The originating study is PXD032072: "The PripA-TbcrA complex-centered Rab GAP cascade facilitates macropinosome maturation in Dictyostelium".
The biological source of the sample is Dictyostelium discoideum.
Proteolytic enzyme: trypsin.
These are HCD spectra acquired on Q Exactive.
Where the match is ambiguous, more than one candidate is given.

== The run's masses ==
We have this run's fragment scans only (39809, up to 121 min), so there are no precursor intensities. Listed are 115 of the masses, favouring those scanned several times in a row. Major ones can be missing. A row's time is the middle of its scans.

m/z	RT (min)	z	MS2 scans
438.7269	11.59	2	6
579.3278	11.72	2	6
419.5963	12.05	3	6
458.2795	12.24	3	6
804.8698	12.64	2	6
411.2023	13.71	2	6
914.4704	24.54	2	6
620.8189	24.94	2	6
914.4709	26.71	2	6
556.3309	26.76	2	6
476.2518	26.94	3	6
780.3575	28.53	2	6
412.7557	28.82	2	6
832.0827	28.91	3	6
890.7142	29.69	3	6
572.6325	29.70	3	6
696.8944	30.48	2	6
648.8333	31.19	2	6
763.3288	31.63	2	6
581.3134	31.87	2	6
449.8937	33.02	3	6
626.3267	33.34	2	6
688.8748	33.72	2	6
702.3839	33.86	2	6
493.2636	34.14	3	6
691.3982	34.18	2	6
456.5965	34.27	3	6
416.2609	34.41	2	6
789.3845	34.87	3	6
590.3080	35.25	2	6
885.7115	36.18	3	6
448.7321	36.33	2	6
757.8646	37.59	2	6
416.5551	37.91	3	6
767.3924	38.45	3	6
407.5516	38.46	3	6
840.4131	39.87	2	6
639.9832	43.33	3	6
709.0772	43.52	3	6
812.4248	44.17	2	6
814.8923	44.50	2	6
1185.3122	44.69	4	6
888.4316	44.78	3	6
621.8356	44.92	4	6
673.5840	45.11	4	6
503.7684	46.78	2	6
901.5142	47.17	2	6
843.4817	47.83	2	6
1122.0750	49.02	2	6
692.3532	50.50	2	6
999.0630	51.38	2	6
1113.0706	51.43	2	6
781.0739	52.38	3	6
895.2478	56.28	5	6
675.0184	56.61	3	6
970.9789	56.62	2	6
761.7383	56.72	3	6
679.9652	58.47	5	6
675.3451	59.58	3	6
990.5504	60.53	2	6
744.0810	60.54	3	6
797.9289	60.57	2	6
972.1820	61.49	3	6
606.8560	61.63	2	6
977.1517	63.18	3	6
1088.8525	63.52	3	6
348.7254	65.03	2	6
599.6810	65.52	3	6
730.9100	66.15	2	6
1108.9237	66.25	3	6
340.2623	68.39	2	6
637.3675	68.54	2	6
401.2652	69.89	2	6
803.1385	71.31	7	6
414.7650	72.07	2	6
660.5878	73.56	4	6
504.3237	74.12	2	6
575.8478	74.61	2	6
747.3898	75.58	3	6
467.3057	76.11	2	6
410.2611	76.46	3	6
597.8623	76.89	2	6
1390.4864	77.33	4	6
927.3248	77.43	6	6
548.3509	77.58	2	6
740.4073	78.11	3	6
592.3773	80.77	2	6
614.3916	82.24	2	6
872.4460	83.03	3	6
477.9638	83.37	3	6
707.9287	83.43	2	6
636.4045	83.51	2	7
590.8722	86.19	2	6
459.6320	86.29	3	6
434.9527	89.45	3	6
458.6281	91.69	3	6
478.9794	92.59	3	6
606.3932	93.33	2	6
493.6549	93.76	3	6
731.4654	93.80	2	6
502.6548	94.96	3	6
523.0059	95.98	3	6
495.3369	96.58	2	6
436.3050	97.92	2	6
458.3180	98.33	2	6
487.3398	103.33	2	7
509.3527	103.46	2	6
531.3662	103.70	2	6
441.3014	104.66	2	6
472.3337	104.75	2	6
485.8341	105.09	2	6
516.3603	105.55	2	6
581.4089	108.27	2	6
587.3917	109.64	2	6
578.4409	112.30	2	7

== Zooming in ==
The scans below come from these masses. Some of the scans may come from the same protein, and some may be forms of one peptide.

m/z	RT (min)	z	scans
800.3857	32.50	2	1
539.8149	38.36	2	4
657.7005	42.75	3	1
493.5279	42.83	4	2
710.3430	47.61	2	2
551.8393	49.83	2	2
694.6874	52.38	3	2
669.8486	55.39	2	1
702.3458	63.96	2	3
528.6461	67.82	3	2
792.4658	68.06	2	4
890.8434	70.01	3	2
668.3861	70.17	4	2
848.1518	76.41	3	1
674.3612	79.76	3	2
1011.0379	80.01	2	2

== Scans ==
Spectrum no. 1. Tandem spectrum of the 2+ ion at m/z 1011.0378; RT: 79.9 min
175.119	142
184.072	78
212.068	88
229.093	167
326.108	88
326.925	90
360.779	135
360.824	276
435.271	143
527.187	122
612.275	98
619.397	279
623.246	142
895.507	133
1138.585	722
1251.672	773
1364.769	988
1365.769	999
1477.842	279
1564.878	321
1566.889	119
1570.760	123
Identified fragments:
mz,ion
175.119,y1
435.271,y3
619.397,y5
895.507,y7
1138.585,y9
1251.672,y10
1364.769,y11
1477.842,y12
1564.878,y13
229.093,b2
212.068,b2-NH3
326.108,b3-NH3
527.187,b5-NH3
1365.769,y11 isotope
What it could be: {"NNNNSILLENFEAIFIR": "99%"}
Source protein: Probable pyridoxal 5'-phosphate synthase subunit pdx2 (pdx2, Q54J48)

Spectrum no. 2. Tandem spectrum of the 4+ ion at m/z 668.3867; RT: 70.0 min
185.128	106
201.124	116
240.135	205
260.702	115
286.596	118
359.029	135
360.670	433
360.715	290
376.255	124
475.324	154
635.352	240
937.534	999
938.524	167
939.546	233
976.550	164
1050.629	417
Identified fragments:
mz,ion
376.255,y3
475.324,y4
937.534,y8
1050.629,y9
240.135,b3
185.128,int AI
201.124,int VT
What it could be: {"APAILDVIDKENVEIIGEYIVTKK": "60%"}
Source protein: Probable pyridoxal 5'-phosphate synthase subunit pdx2 (pdx2, Q54J48), if the peptide is right

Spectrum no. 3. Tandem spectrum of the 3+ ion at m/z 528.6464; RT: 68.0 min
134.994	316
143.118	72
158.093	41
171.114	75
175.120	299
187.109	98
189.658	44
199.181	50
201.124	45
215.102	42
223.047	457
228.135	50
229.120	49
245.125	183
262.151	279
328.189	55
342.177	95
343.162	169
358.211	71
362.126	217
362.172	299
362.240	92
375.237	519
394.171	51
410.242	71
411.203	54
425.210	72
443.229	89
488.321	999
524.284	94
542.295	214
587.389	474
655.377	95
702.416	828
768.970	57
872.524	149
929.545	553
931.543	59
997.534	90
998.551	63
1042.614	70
Identified fragments:
mz,ion
175.120,y1
262.151,y2
375.237,y3
488.321,y4
587.389,y5
702.416,y6
872.524,y8
929.545,y9
342.177,b4
542.295,b6
655.377,b7
997.534,b11
158.093,y1-NH3
245.125,y2-NH3
358.211,y3-NH3
411.203,b5-H2O
524.284,b6-H2O
143.118,int IG-CO
171.114,int IG
187.109,int DV-CO
201.124,int SL
215.102,int DV
228.135,int IGG
229.120,int LD
328.189,int LDV
343.162,int GGLD
What it could be: {"VGGQSLIGGLDVLISR": "99%"}
Source protein: Probable pyridoxal 5'-phosphate synthase subunit pdx2 (pdx2, Q54J48)

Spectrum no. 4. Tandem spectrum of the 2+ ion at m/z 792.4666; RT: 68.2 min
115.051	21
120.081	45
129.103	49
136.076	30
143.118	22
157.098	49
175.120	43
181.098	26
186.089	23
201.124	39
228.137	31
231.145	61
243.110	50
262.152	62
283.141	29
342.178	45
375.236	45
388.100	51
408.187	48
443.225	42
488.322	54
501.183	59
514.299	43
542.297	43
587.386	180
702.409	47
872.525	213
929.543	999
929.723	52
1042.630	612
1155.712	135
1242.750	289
The same neutral mass as scan 3, in a different charge state and at about the same time. Shared peaks include that scan's y1, y2, y3, y4, y5, y6, y8 and y9.
Identified fragments:
mz,ion
175.120,y1
262.152,y2
375.236,y3
488.322,y4
587.386,y5
702.409,y6
872.525,y8
929.543,y9
1042.630,y10
1155.712,y11
1242.750,y12
157.098,b2
342.178,b4
542.297,b6
129.103,a2
514.299,a6
115.051,int GG
186.089,int GQ
201.124,int SL
228.137,int IGG
243.110,int GGQ
What it could be: {"VGGQSLIGGLDVLISR": "99%"}
Source protein: Probable pyridoxal 5'-phosphate synthase subunit pdx2 (pdx2, Q54J48)

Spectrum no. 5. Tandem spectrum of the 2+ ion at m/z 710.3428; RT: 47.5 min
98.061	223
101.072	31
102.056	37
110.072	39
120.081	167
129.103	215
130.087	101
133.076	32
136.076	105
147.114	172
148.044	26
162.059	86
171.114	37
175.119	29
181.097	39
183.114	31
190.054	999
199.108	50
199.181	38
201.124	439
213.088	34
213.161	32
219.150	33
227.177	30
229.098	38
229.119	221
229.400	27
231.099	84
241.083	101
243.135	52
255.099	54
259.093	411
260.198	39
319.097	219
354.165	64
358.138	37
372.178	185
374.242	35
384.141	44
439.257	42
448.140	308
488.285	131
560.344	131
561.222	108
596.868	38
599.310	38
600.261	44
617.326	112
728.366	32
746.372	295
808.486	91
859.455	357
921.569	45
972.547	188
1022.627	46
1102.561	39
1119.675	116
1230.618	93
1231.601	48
Identified fragments:
mz,ion
147.114,y1
260.198,y2
374.242,y3
488.285,y4
617.326,y5
746.372,y6
859.455,y7
972.547,y8
1230.618,y10
190.054,b1
319.097,b2
448.140,b3
561.222,b4
129.103,y1-H2O
130.087,y1-NH3
728.366,y6-H2O
255.099,b2-CH4SO
384.141,b3-CH4SO
162.059,a1
199.181,int LI-CO
227.177,int LI
231.099,int EE-CO
241.083,int EE-H2O
243.135,int EL
259.093,int EE
354.165,int EEL-H2O
358.138,int ENN
372.178,int EEL
102.056,E immonium
What it could be: {"[Acetyl]-M[Oxidation]EELIEENNIK": "99%"}
Source protein: Probable pyridoxal 5'-phosphate synthase subunit pdx2 (pdx2, Q54J48)

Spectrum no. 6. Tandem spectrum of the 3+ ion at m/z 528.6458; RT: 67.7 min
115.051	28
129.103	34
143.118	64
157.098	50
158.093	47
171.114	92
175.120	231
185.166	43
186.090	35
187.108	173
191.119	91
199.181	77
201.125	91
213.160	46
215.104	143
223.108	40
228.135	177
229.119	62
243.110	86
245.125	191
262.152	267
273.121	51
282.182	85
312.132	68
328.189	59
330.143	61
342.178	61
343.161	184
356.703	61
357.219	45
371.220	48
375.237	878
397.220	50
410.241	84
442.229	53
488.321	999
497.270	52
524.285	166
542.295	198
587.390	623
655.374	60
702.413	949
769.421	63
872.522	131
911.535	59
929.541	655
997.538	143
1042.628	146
Same precursor as scan 3 and at about the same time. Recurring here: scan 3's y1, y2, y3, y4, y5, y6, y8 and y9.
Identified fragments:
mz,ion
175.120,y1
262.152,y2
375.237,y3
488.321,y4
587.390,y5
702.413,y6
872.522,y8
929.541,y9
1042.628,y10
157.098,b2
342.178,b4
542.295,b6
655.374,b7
769.421,b9
997.538,b11
158.093,y1-NH3
245.125,y2-NH3
911.535,y9-H2O
524.285,b6-H2O
129.103,a2
115.051,int GG
143.118,int IG-CO
171.114,int IG
185.166,int VL-CO
186.090,int GQ
187.108,int DV-CO
201.125,int SL
213.160,int VL
215.104,int DV
228.135,int IGG
229.119,int LD
243.110,int GGQ
273.121,int GQS
328.189,int LDV
330.143,int GGQS
343.161,int GGLD
What it could be: {"VGGQSLIGGLDVLISR": "99%"}
Source protein: Probable pyridoxal 5'-phosphate synthase subunit pdx2 (pdx2, Q54J48)

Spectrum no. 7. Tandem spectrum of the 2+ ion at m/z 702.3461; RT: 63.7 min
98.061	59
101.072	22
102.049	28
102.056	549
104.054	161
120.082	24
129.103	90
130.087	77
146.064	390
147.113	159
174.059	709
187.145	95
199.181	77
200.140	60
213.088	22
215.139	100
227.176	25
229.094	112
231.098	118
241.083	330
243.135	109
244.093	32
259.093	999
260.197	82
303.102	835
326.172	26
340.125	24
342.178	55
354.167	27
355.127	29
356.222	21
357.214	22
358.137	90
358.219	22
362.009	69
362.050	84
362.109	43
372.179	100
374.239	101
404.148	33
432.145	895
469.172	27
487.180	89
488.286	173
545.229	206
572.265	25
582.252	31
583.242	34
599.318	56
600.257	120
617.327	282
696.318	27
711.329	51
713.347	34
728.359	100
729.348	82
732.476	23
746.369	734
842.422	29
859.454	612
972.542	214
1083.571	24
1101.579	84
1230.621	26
Relative to scan 5, the neutral mass is about 15.99 Da lighter. The peaks in common include that scan's y2, y3, y4, y5, y6, y7, y8 and y10. Shifted by that mass: scan 5's b1 to 174.059, b2 to 303.102, b3 to 432.145, b4 to 545.229.
Identified fragments:
mz,ion
147.113,y1
260.197,y2
374.239,y3
488.286,y4
617.327,y5
746.369,y6
859.454,y7
972.542,y8
1101.579,y9
1230.621,y10
174.059,b1
303.102,b2
432.145,b3
545.229,b4
129.103,y1-H2O
130.087,y1-NH3
357.214,y3-NH3
599.318,y5-H2O
728.359,y6-H2O
729.348,y6-NH3
842.422,y7-NH3
1083.571,y9-H2O
146.064,a1
404.148,a3
199.181,int LI-CO
215.139,int EL-CO
227.176,int LI
229.094,int NN
231.098,int EE-CO
241.083,int EE-H2O
243.135,int EL
244.093,int EN
259.093,int EE
340.125,int ENN-H2O
342.178,int NNI
354.167,int EEL-H2O
356.222,int ELI
358.137,int ENN
372.179,int EEL
487.180,int EENN
102.056,E immonium
104.054,M immonium
What it could be: {"[Acetyl]-MEELIEENNIK": "99%"}
Source protein: Probable pyridoxal 5'-phosphate synthase subunit pdx2 (pdx2, Q54J48)

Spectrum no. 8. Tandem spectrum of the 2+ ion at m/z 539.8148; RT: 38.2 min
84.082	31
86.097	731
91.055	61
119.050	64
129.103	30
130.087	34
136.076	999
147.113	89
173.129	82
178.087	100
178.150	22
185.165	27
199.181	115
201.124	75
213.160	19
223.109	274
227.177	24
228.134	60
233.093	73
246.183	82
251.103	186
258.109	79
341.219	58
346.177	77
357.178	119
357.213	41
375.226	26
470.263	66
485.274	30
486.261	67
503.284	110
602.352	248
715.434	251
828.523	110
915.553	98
Identified fragments:
mz,ion
147.113,y1
246.183,y2
375.226,y3
503.284,y4
602.352,y5
715.434,y6
828.523,y7
915.553,y8
251.103,b2
129.103,y1-H2O
130.087,y1-NH3
357.213,y3-H2O
485.274,y4-H2O
486.261,y4-NH3
233.093,b2-H2O
346.177,b3-H2O
223.109,a2
173.129,int SI-CO
185.165,int IV-CO
199.181,int II-CO
201.124,int SI
213.160,int IV
227.177,int II
228.134,int VQ
258.109,int QE
341.219,int IVQ
357.178,int VQE
470.263,int IVQE
84.082,K-NH3 immonium
86.097,L/I immonium
136.076,Y immonium
What it could be: {"YSIIVQEVK": "99%"}
Source protein: Probable pyridoxal 5'-phosphate synthase subunit pdx2 (pdx2, Q54J48)

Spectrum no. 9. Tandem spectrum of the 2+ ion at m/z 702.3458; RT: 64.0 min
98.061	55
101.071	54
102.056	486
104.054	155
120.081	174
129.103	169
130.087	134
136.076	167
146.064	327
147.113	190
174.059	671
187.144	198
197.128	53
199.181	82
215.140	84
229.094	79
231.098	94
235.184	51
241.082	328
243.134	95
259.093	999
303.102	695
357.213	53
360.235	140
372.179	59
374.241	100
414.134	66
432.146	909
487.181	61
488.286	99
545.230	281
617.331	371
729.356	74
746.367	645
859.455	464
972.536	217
Same precursor as scan 7 and at about the same time. The peaks in common include scan 7's b4, y1, y3, y4, y5, y6, y7 and y8.
Identified fragments:
mz,ion
147.113,y1
374.241,y3
488.286,y4
617.331,y5
746.367,y6
859.455,y7
972.536,y8
174.059,b1
303.102,b2
432.146,b3
545.230,b4
129.103,y1-H2O
130.087,y1-NH3
357.213,y3-NH3
414.134,b3-H2O
146.064,a1
215.140,int EL-CO
229.094,int NN
231.098,int EE-CO
241.082,int EE-H2O
243.134,int EL
259.093,int EE
372.179,int EEL
487.181,int EENN
102.056,E immonium
104.054,M immonium
What it could be: {"[Acetyl]-MEELIEENNIK": "99%"}
Source protein: Probable pyridoxal 5'-phosphate synthase subunit pdx2 (pdx2, Q54J48)

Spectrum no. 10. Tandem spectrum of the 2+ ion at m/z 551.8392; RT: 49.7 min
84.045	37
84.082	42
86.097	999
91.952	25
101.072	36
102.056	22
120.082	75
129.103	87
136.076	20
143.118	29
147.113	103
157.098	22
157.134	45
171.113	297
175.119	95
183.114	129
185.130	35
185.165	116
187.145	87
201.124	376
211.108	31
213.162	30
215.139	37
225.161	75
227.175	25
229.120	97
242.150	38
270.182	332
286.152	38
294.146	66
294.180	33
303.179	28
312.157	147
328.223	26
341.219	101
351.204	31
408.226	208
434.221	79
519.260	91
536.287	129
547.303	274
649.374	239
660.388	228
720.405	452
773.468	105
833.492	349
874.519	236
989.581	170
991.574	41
Identified fragments:
mz,ion
147.113,y1
294.180,y2
351.204,y3
408.226,y4
536.287,y5
649.374,y6
720.405,y7
833.492,y8
989.581,y10
171.113,b2
270.182,b3
129.103,y1-H2O
519.260,y5-NH3
143.118,a2
157.098,int GV
157.134,int LA-CO
185.130,int LA
185.165,int VL-CO
213.162,int VL
242.150,int LQ
341.219,int GVLA
84.045,Q-NH3 immonium
84.082,K-NH3 immonium
86.097,L/I immonium
101.072,Q immonium
120.082,F immonium
What it could be: {"IGVLALQGGFK": "99%"}
Source protein: Probable pyridoxal 5'-phosphate synthase subunit pdx2 (pdx2, Q54J48)
Looks chimeric with: EVTLILMQR [z=2] - y1 175.119, b2 229.120, y2 303.179, y3 434.221, y4 547.303, y5 660.388, y6 773.468, y7 874.519

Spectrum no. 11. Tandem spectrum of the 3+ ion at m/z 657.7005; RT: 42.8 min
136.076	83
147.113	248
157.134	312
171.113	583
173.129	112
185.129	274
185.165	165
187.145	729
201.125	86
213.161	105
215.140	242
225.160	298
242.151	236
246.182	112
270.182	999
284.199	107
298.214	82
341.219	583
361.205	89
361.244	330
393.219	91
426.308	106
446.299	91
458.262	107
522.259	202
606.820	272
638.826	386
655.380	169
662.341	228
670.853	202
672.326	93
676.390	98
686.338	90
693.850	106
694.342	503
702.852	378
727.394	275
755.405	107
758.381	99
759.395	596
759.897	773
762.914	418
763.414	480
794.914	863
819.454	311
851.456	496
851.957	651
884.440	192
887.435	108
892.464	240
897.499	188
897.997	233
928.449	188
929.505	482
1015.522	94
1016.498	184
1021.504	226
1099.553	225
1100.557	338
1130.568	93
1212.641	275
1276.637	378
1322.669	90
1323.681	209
Relative to scan 10, this peptide measures about 868.42 Da heavier. Recurring here: that scan's b2, b3 and y1. Shifted by that mass: that scan's y4 to 1276.637 (y11 here).
Identified fragments:
mz,ion
147.113,y1
246.182,y2
393.219,y3
522.259,y4
758.381,y6
887.435,y7
1015.522,y8
1276.637,y11
638.826,y11²⁺
702.852,y12²⁺
759.395,y13²⁺
794.914,y14²⁺
851.456,y15²⁺
929.505,y17²⁺
171.113,b2
270.182,b3
458.262,y4-CH4SO
1212.641,y11-CH4SO
606.820,y11-CH4SO²⁺
670.853,y12-CH4SO²⁺
693.850,y12-H2O²⁺
694.342,y12-NH3²⁺
727.394,y13-CH4SO²⁺
762.914,y14-CH4SO²⁺
819.454,y15-CH4SO²⁺
897.499,y17-CH4SO²⁺
284.199,int VLA
298.214,int LAL
341.219,int GVLA
759.897,y13²⁺ isotope
763.414,y14-CH4SO²⁺ isotope
851.957,y15²⁺ isotope
897.997,y17-CH4SO²⁺ isotope
What it could be: {"IGVLALQGGFKEHVEM[Oxidation]VK": "99%"}
Source protein: Probable pyridoxal 5'-phosphate synthase subunit pdx2 (pdx2, Q54J48)
Looks chimeric with: ISDSDKSTIESETESVLK [z=3] - b2 201.125, y4 446.299, y6 676.390, y8 892.464, y9 1021.504, y12 1322.669

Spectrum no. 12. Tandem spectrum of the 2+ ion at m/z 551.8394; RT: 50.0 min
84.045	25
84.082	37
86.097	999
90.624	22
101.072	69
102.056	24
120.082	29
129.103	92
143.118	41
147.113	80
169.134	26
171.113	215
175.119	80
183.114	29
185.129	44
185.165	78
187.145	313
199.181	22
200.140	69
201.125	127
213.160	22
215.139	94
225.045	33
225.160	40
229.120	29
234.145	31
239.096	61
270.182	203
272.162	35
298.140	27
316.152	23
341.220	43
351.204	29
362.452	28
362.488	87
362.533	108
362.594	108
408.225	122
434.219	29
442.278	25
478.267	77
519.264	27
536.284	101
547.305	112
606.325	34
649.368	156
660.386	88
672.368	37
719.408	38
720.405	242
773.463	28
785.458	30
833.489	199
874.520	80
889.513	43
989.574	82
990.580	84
Same precursor as scan 10 and at about the same time. Recurring here: scan 10's y1, y3, y4, y5, y6, y7, y8 and y10.
Identified fragments:
mz,ion
147.113,y1
351.204,y3
408.225,y4
536.284,y5
649.368,y6
720.405,y7
833.489,y8
989.574,y10
171.113,b2
270.182,b3
129.103,y1-H2O
143.118,a2
185.129,int LA
185.165,int VL-CO
213.160,int VL
341.220,int GVLA
84.045,Q-NH3 immonium
84.082,K-NH3 immonium
86.097,L/I immonium
101.072,Q immonium
120.082,F immonium
990.580,y10 isotope
What it could be: {"IGVLALQGGFK": "99%"}
Source protein: Probable pyridoxal 5'-phosphate synthase subunit pdx2 (pdx2, Q54J48)
Looks chimeric with: EVTLILMQR [z=2] - y1 175.119, b2 229.120, y3 434.219, y4 547.305, y5 660.386, y7 874.520

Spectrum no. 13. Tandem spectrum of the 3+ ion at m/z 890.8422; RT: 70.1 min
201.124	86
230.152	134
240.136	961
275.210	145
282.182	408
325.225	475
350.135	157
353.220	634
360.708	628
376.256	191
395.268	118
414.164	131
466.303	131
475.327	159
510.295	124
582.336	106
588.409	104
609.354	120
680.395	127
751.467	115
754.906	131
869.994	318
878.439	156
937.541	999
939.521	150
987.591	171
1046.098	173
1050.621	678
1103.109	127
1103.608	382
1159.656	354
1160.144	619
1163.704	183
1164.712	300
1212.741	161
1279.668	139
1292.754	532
Identified fragments:
mz,ion
275.210,y2
376.256,y3
475.327,y4
588.409,y5
751.467,y6
937.541,y8
1050.621,y9
1163.704,y10
1292.754,y11
939.521,y16²⁺
1103.109,y19²⁺
1159.656,y20²⁺
240.136,b3
353.220,b4
466.303,b5
680.395,b7
510.295,b10-NH3²⁺
325.225,a4
201.124,int VT
230.152,int TK
282.182,int PAI
350.135,int GEY
395.268,int PAIL
What it could be: {"APAILDVIDKENVEIIGEYIVTKK": "99%"}
Source protein: Probable pyridoxal 5'-phosphate synthase subunit pdx2 (pdx2, Q54J48)

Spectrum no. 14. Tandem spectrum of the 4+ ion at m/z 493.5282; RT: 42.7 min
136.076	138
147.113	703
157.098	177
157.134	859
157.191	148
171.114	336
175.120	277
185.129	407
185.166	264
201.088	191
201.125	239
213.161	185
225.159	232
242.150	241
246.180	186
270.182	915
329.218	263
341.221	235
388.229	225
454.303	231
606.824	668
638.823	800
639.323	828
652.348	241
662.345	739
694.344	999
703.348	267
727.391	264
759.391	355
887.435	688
The same neutral mass as scan 11, at another charge and at about the same time. Shared peaks include scan 11's b2, b3, y1, y2, y7, y11²⁺ and y13²⁺.
Identified fragments:
mz,ion
147.113,y1
246.180,y2
887.435,y7
638.823,y11²⁺
759.391,y13²⁺
171.114,b2
270.182,b3
454.303,b5
329.218,y3-CH4SO
606.824,y11-CH4SO²⁺
694.344,y12-NH3²⁺
727.391,y13-CH4SO²⁺
157.098,int GV
157.134,int LA-CO
185.129,int LA
185.166,int VL-CO
213.161,int VL
242.150,int LQ
341.221,int GVLA
639.323,y11²⁺ isotope
What it could be: {"IGVLALQGGFKEHVEM[Oxidation]VK": "90%"}
Source protein: Probable pyridoxal 5'-phosphate synthase subunit pdx2 (pdx2, Q54J48)

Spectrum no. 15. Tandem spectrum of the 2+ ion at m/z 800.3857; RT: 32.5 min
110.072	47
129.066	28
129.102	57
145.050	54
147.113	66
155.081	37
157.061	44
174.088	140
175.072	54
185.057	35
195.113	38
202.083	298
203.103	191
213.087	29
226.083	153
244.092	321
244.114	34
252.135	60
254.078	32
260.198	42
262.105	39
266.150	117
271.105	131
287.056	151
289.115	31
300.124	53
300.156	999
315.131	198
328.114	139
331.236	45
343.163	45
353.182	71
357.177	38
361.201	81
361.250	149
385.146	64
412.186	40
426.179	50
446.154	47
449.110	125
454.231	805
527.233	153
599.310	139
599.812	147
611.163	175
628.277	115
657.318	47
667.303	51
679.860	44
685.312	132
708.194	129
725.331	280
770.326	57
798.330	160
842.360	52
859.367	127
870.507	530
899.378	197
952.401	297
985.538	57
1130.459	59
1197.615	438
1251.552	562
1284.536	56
Identified fragments:
mz,ion
147.113,y1
260.198,y2
331.236,y3
870.507,y8
985.538,y9
1197.615,y11
599.310,y11²⁺
202.083,b2
289.115,b3
129.102,y1-H2O
185.057,b2-NH3
271.105,b3-H2O
385.146,b4-H2O
174.088,a2
328.114,int PDD
599.812,y11²⁺ isotope
What it could be: {"NSSNPDDPSNQLALK": "90%"}
Source protein: Aminotransferase class I/classII domain-containing protein (DDB_G0282867, Q54RW8)

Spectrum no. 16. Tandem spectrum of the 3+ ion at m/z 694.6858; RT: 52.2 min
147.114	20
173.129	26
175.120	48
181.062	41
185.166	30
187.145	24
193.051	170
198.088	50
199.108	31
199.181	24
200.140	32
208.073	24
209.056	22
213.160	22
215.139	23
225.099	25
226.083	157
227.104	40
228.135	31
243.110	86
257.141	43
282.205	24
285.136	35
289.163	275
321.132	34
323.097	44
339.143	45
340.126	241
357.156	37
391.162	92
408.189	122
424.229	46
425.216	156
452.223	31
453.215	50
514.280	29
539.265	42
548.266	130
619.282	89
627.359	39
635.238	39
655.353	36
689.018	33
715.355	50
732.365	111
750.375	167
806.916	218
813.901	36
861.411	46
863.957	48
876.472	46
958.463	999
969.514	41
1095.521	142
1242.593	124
Identified fragments:
mz,ion
175.120,y1
289.163,y2
619.282,y5
732.365,y6
861.411,y7
958.463,y8
1095.521,y9
548.266,y9²⁺
1242.593,y10
750.375,y13²⁺
806.916,y14²⁺
243.110,b2
357.156,b3
539.265,y9-H2O²⁺
225.099,b2-H2O
226.083,b2-NH3
339.143,b3-H2O
340.126,b3-NH3
452.223,b4-H2O
453.215,b4-NH3
969.514,b9-H2O
689.018,prec-NH3³⁺
187.145,int LT-CO
199.108,int PE-CO
200.140,int NI-CO
215.139,int LT
227.104,int PE
228.135,int NI
257.141,int FH-CO
285.136,int FH
What it could be: {"QNNIIASVFHPELTNDNR": "99%"}
Source protein: Probable pyridoxal 5'-phosphate synthase subunit pdx2 (pdx2, Q54J48)

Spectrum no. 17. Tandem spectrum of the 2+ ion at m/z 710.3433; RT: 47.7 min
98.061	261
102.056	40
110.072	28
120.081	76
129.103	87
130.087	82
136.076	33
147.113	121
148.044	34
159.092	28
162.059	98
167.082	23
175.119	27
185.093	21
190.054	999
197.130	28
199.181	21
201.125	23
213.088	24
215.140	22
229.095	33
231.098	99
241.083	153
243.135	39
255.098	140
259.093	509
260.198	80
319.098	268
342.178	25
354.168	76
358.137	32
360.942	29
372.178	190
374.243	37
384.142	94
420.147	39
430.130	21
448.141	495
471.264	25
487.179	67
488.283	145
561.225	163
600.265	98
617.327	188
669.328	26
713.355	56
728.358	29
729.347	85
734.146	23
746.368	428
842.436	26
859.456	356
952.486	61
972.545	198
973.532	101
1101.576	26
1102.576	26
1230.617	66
The same precursor as scan 5 and at about the same time. Recurring here: scan 5's y2, y3, y4, y5, y6, y7, y8 and y10.
Identified fragments:
mz,ion
147.113,y1
260.198,y2
374.243,y3
488.283,y4
617.327,y5
746.368,y6
859.456,y7
972.545,y8
1101.576,y9
1230.617,y10
190.054,b1
319.098,b2
448.141,b3
561.225,b4
129.103,y1-H2O
130.087,y1-NH3
471.264,y4-NH3
728.358,y6-H2O
729.347,y6-NH3
842.436,y7-NH3
255.098,b2-CH4SO
384.142,b3-CH4SO
430.130,b3-H2O
162.059,a1
420.147,a3
215.140,int EL-CO
229.095,int NN
231.098,int EE-CO
241.083,int EE-H2O
243.135,int EL
259.093,int EE
342.178,int NNI
354.168,int EEL-H2O
358.137,int ENN
372.178,int EEL
487.179,int EENN
102.056,E immonium
1102.576,y9 isotope
What it could be: {"[Acetyl]-M[Oxidation]EELIEENNIK": "99%"}
Source protein: Probable pyridoxal 5'-phosphate synthase subunit pdx2 (pdx2, Q54J48)

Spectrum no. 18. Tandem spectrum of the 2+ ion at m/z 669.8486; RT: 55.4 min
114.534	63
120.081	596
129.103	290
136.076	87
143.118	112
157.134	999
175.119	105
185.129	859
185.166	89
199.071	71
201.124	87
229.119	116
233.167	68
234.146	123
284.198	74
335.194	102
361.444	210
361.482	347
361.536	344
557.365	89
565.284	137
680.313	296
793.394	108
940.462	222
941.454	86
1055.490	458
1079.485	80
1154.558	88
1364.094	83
Identified fragments:
mz,ion
234.146,y2
335.194,y3
565.284,y5
680.313,y6
793.394,y7
940.462,y8
1055.490,y9
1154.558,y10
185.129,b2
284.198,b3
129.103,y1-H2O
157.134,a2
201.124,int LD-CO
229.119,int LD
120.081,F immonium
What it could be: {"ALVDFLDTETSK": "99%"}
Source protein: Major vault protein (DDB_G0282033, Q54T29)

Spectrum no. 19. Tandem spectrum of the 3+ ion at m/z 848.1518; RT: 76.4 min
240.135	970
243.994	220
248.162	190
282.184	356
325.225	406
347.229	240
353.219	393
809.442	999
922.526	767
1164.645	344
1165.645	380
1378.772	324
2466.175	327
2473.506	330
Identified fragments:
mz,ion
248.162,y2
347.229,y3
809.442,y7
922.526,y8
1164.645,y10
240.135,b3
353.219,b4
1165.645,b11
1378.772,b13
325.225,a4
282.184,int PAI
What it could be: {"APAILDVIDKENVEIIGEYIVTK": "90%"}
Source protein: Probable pyridoxal 5'-phosphate synthase subunit pdx2 (pdx2, Q54J48)

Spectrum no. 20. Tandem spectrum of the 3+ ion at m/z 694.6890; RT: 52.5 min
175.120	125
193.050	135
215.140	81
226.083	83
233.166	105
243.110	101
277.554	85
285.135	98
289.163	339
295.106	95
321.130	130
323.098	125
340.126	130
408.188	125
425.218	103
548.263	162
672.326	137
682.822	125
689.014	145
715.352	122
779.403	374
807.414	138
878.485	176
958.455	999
Same precursor as scan 16 and at about the same time. The peaks in common include that scan's b2, y1, y2, y8 and y9²⁺.
Identified fragments:
mz,ion
175.120,y1
289.163,y2
958.455,y8
548.263,y9²⁺
243.110,b2
226.083,b2-NH3
340.126,b3-NH3
689.014,prec-NH3³⁺
215.140,int LT
285.135,int FH
What it could be: {"QNNIIASVFHPELTNDNR": "90%"}
Source protein: Probable pyridoxal 5'-phosphate synthase subunit pdx2 (pdx2, Q54J48)

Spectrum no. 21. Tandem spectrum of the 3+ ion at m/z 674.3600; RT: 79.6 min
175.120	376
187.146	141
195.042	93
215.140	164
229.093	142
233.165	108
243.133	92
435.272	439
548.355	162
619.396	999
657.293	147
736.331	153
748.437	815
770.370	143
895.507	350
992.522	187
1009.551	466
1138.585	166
The same neutral mass as scan 1, in a different charge state and at about the same time. Shared peaks include scan 1's b2, y1, y3, y5, y7 and y9.
Identified fragments:
mz,ion
175.120,y1
435.272,y3
548.355,y4
619.396,y5
748.437,y6
895.507,y7
1009.551,y8
1138.585,y9
229.093,b2
657.293,b6
770.370,b7
992.522,y8-NH3
215.140,int LE-CO
243.133,int LE
What it could be: {"NNNNSILLENFEAIFIR": "99%"}
Source protein: Probable pyridoxal 5'-phosphate synthase subunit pdx2 (pdx2, Q54J48)

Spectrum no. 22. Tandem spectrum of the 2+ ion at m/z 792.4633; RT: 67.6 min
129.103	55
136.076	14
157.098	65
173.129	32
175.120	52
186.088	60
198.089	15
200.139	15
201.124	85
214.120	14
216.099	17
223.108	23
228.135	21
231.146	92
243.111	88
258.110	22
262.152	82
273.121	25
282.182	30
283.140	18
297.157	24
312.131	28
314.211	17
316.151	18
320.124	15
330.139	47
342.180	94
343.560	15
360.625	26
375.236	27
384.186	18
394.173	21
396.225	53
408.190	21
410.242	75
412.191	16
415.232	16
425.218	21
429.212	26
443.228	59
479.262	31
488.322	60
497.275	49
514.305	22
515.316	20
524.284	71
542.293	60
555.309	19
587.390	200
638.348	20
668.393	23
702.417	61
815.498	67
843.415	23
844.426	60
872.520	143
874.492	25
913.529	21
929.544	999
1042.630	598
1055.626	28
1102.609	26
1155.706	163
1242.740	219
Same neutral mass as scan 6, at another charge and at about the same time. Recurring here: that scan's y2, y3, y4, y5, y6, y8, y9 and y10.
Identified fragments:
mz,ion
175.120,y1
262.152,y2
375.236,y3
488.322,y4
587.390,y5
702.417,y6
815.498,y7
872.520,y8
929.544,y9
1042.630,y10
1155.706,y11
1242.740,y12
157.098,b2
214.120,b3
342.180,b4
429.212,b5
542.293,b6
524.284,b6-H2O
638.348,b7-NH3
129.103,a2
173.129,int SL-CO
186.088,int GQ
198.089,int QS-H2O
201.124,int SL
216.099,int QS
228.135,int IGG
243.111,int GGQ
273.121,int GQS
314.211,int SLI
What it could be: {"VGGQSLIGGLDVLISR": "99%"}
Source protein: Probable pyridoxal 5'-phosphate synthase subunit pdx2 (pdx2, Q54J48)

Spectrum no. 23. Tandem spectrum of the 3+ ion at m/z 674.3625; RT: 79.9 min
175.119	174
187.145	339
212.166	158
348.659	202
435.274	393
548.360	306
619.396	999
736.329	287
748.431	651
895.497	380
Same neutral mass as scan 1, at another charge and at about the same time. Shared peaks include that scan's y1, y3, y5 and y7.
Identified fragments:
mz,ion
175.119,y1
435.274,y3
548.360,y4
619.396,y5
748.431,y6
895.497,y7
What it could be: {"NNNNSILLENFEAIFIR": "90%"}
Source protein: Probable pyridoxal 5'-phosphate synthase subunit pdx2 (pdx2, Q54J48)

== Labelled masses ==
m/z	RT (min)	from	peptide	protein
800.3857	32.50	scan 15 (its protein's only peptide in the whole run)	NSSNPDDPSNQLALK	Aminotransferase class I/classII domain-containing protein (Q54RW8) (rests on one peptide)
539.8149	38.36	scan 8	YSIIVQEVK	pdx2
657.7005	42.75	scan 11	IGVLALQGGFKEHVEM[Oxidation]VK	pdx2
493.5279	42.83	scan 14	IGVLALQGGFKEHVEM[Oxidation]VK	pdx2
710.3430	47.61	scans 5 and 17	[Acetyl]-M[Oxidation]EELIEENNIK	pdx2
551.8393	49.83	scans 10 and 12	IGVLALQGGFK	pdx2
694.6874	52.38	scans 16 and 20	QNNIIASVFHPELTNDNR	pdx2
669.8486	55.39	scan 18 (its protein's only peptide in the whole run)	ALVDFLDTETSK	Major vault protein (Q54T29) (rests on one peptide)
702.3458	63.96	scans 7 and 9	[Acetyl]-MEELIEENNIK	pdx2
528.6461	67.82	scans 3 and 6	VGGQSLIGGLDVLISR	pdx2
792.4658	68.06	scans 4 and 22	VGGQSLIGGLDVLISR	pdx2
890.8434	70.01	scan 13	APAILDVIDKENVEIIGEYIVTKK	pdx2
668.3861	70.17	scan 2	APAILDVIDKENVEIIGEYIVTKK (uncertain)	pdx2, if the peptide is right
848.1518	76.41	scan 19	APAILDVIDKENVEIIGEYIVTK	pdx2
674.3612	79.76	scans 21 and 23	NNNNSILLENFEAIFIR	pdx2
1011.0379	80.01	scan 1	NNNNSILLENFEAIFIR	pdx2

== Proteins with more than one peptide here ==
- Scans 1, 3, 4, 5, 6, 7, 8, 9, 10, 11, 12, 13, 14, 16, 17, 19, 20, 21, 22 and 23: 9 peptides of Probable pyridoxal 5'-phosphate synthase subunit pdx2 (pdx2, Q54J48). These scans cover residues 1-29, 44-52, 121-136, 159-199 and 212-229 of its 248 residues. Scan 2 may belong here too.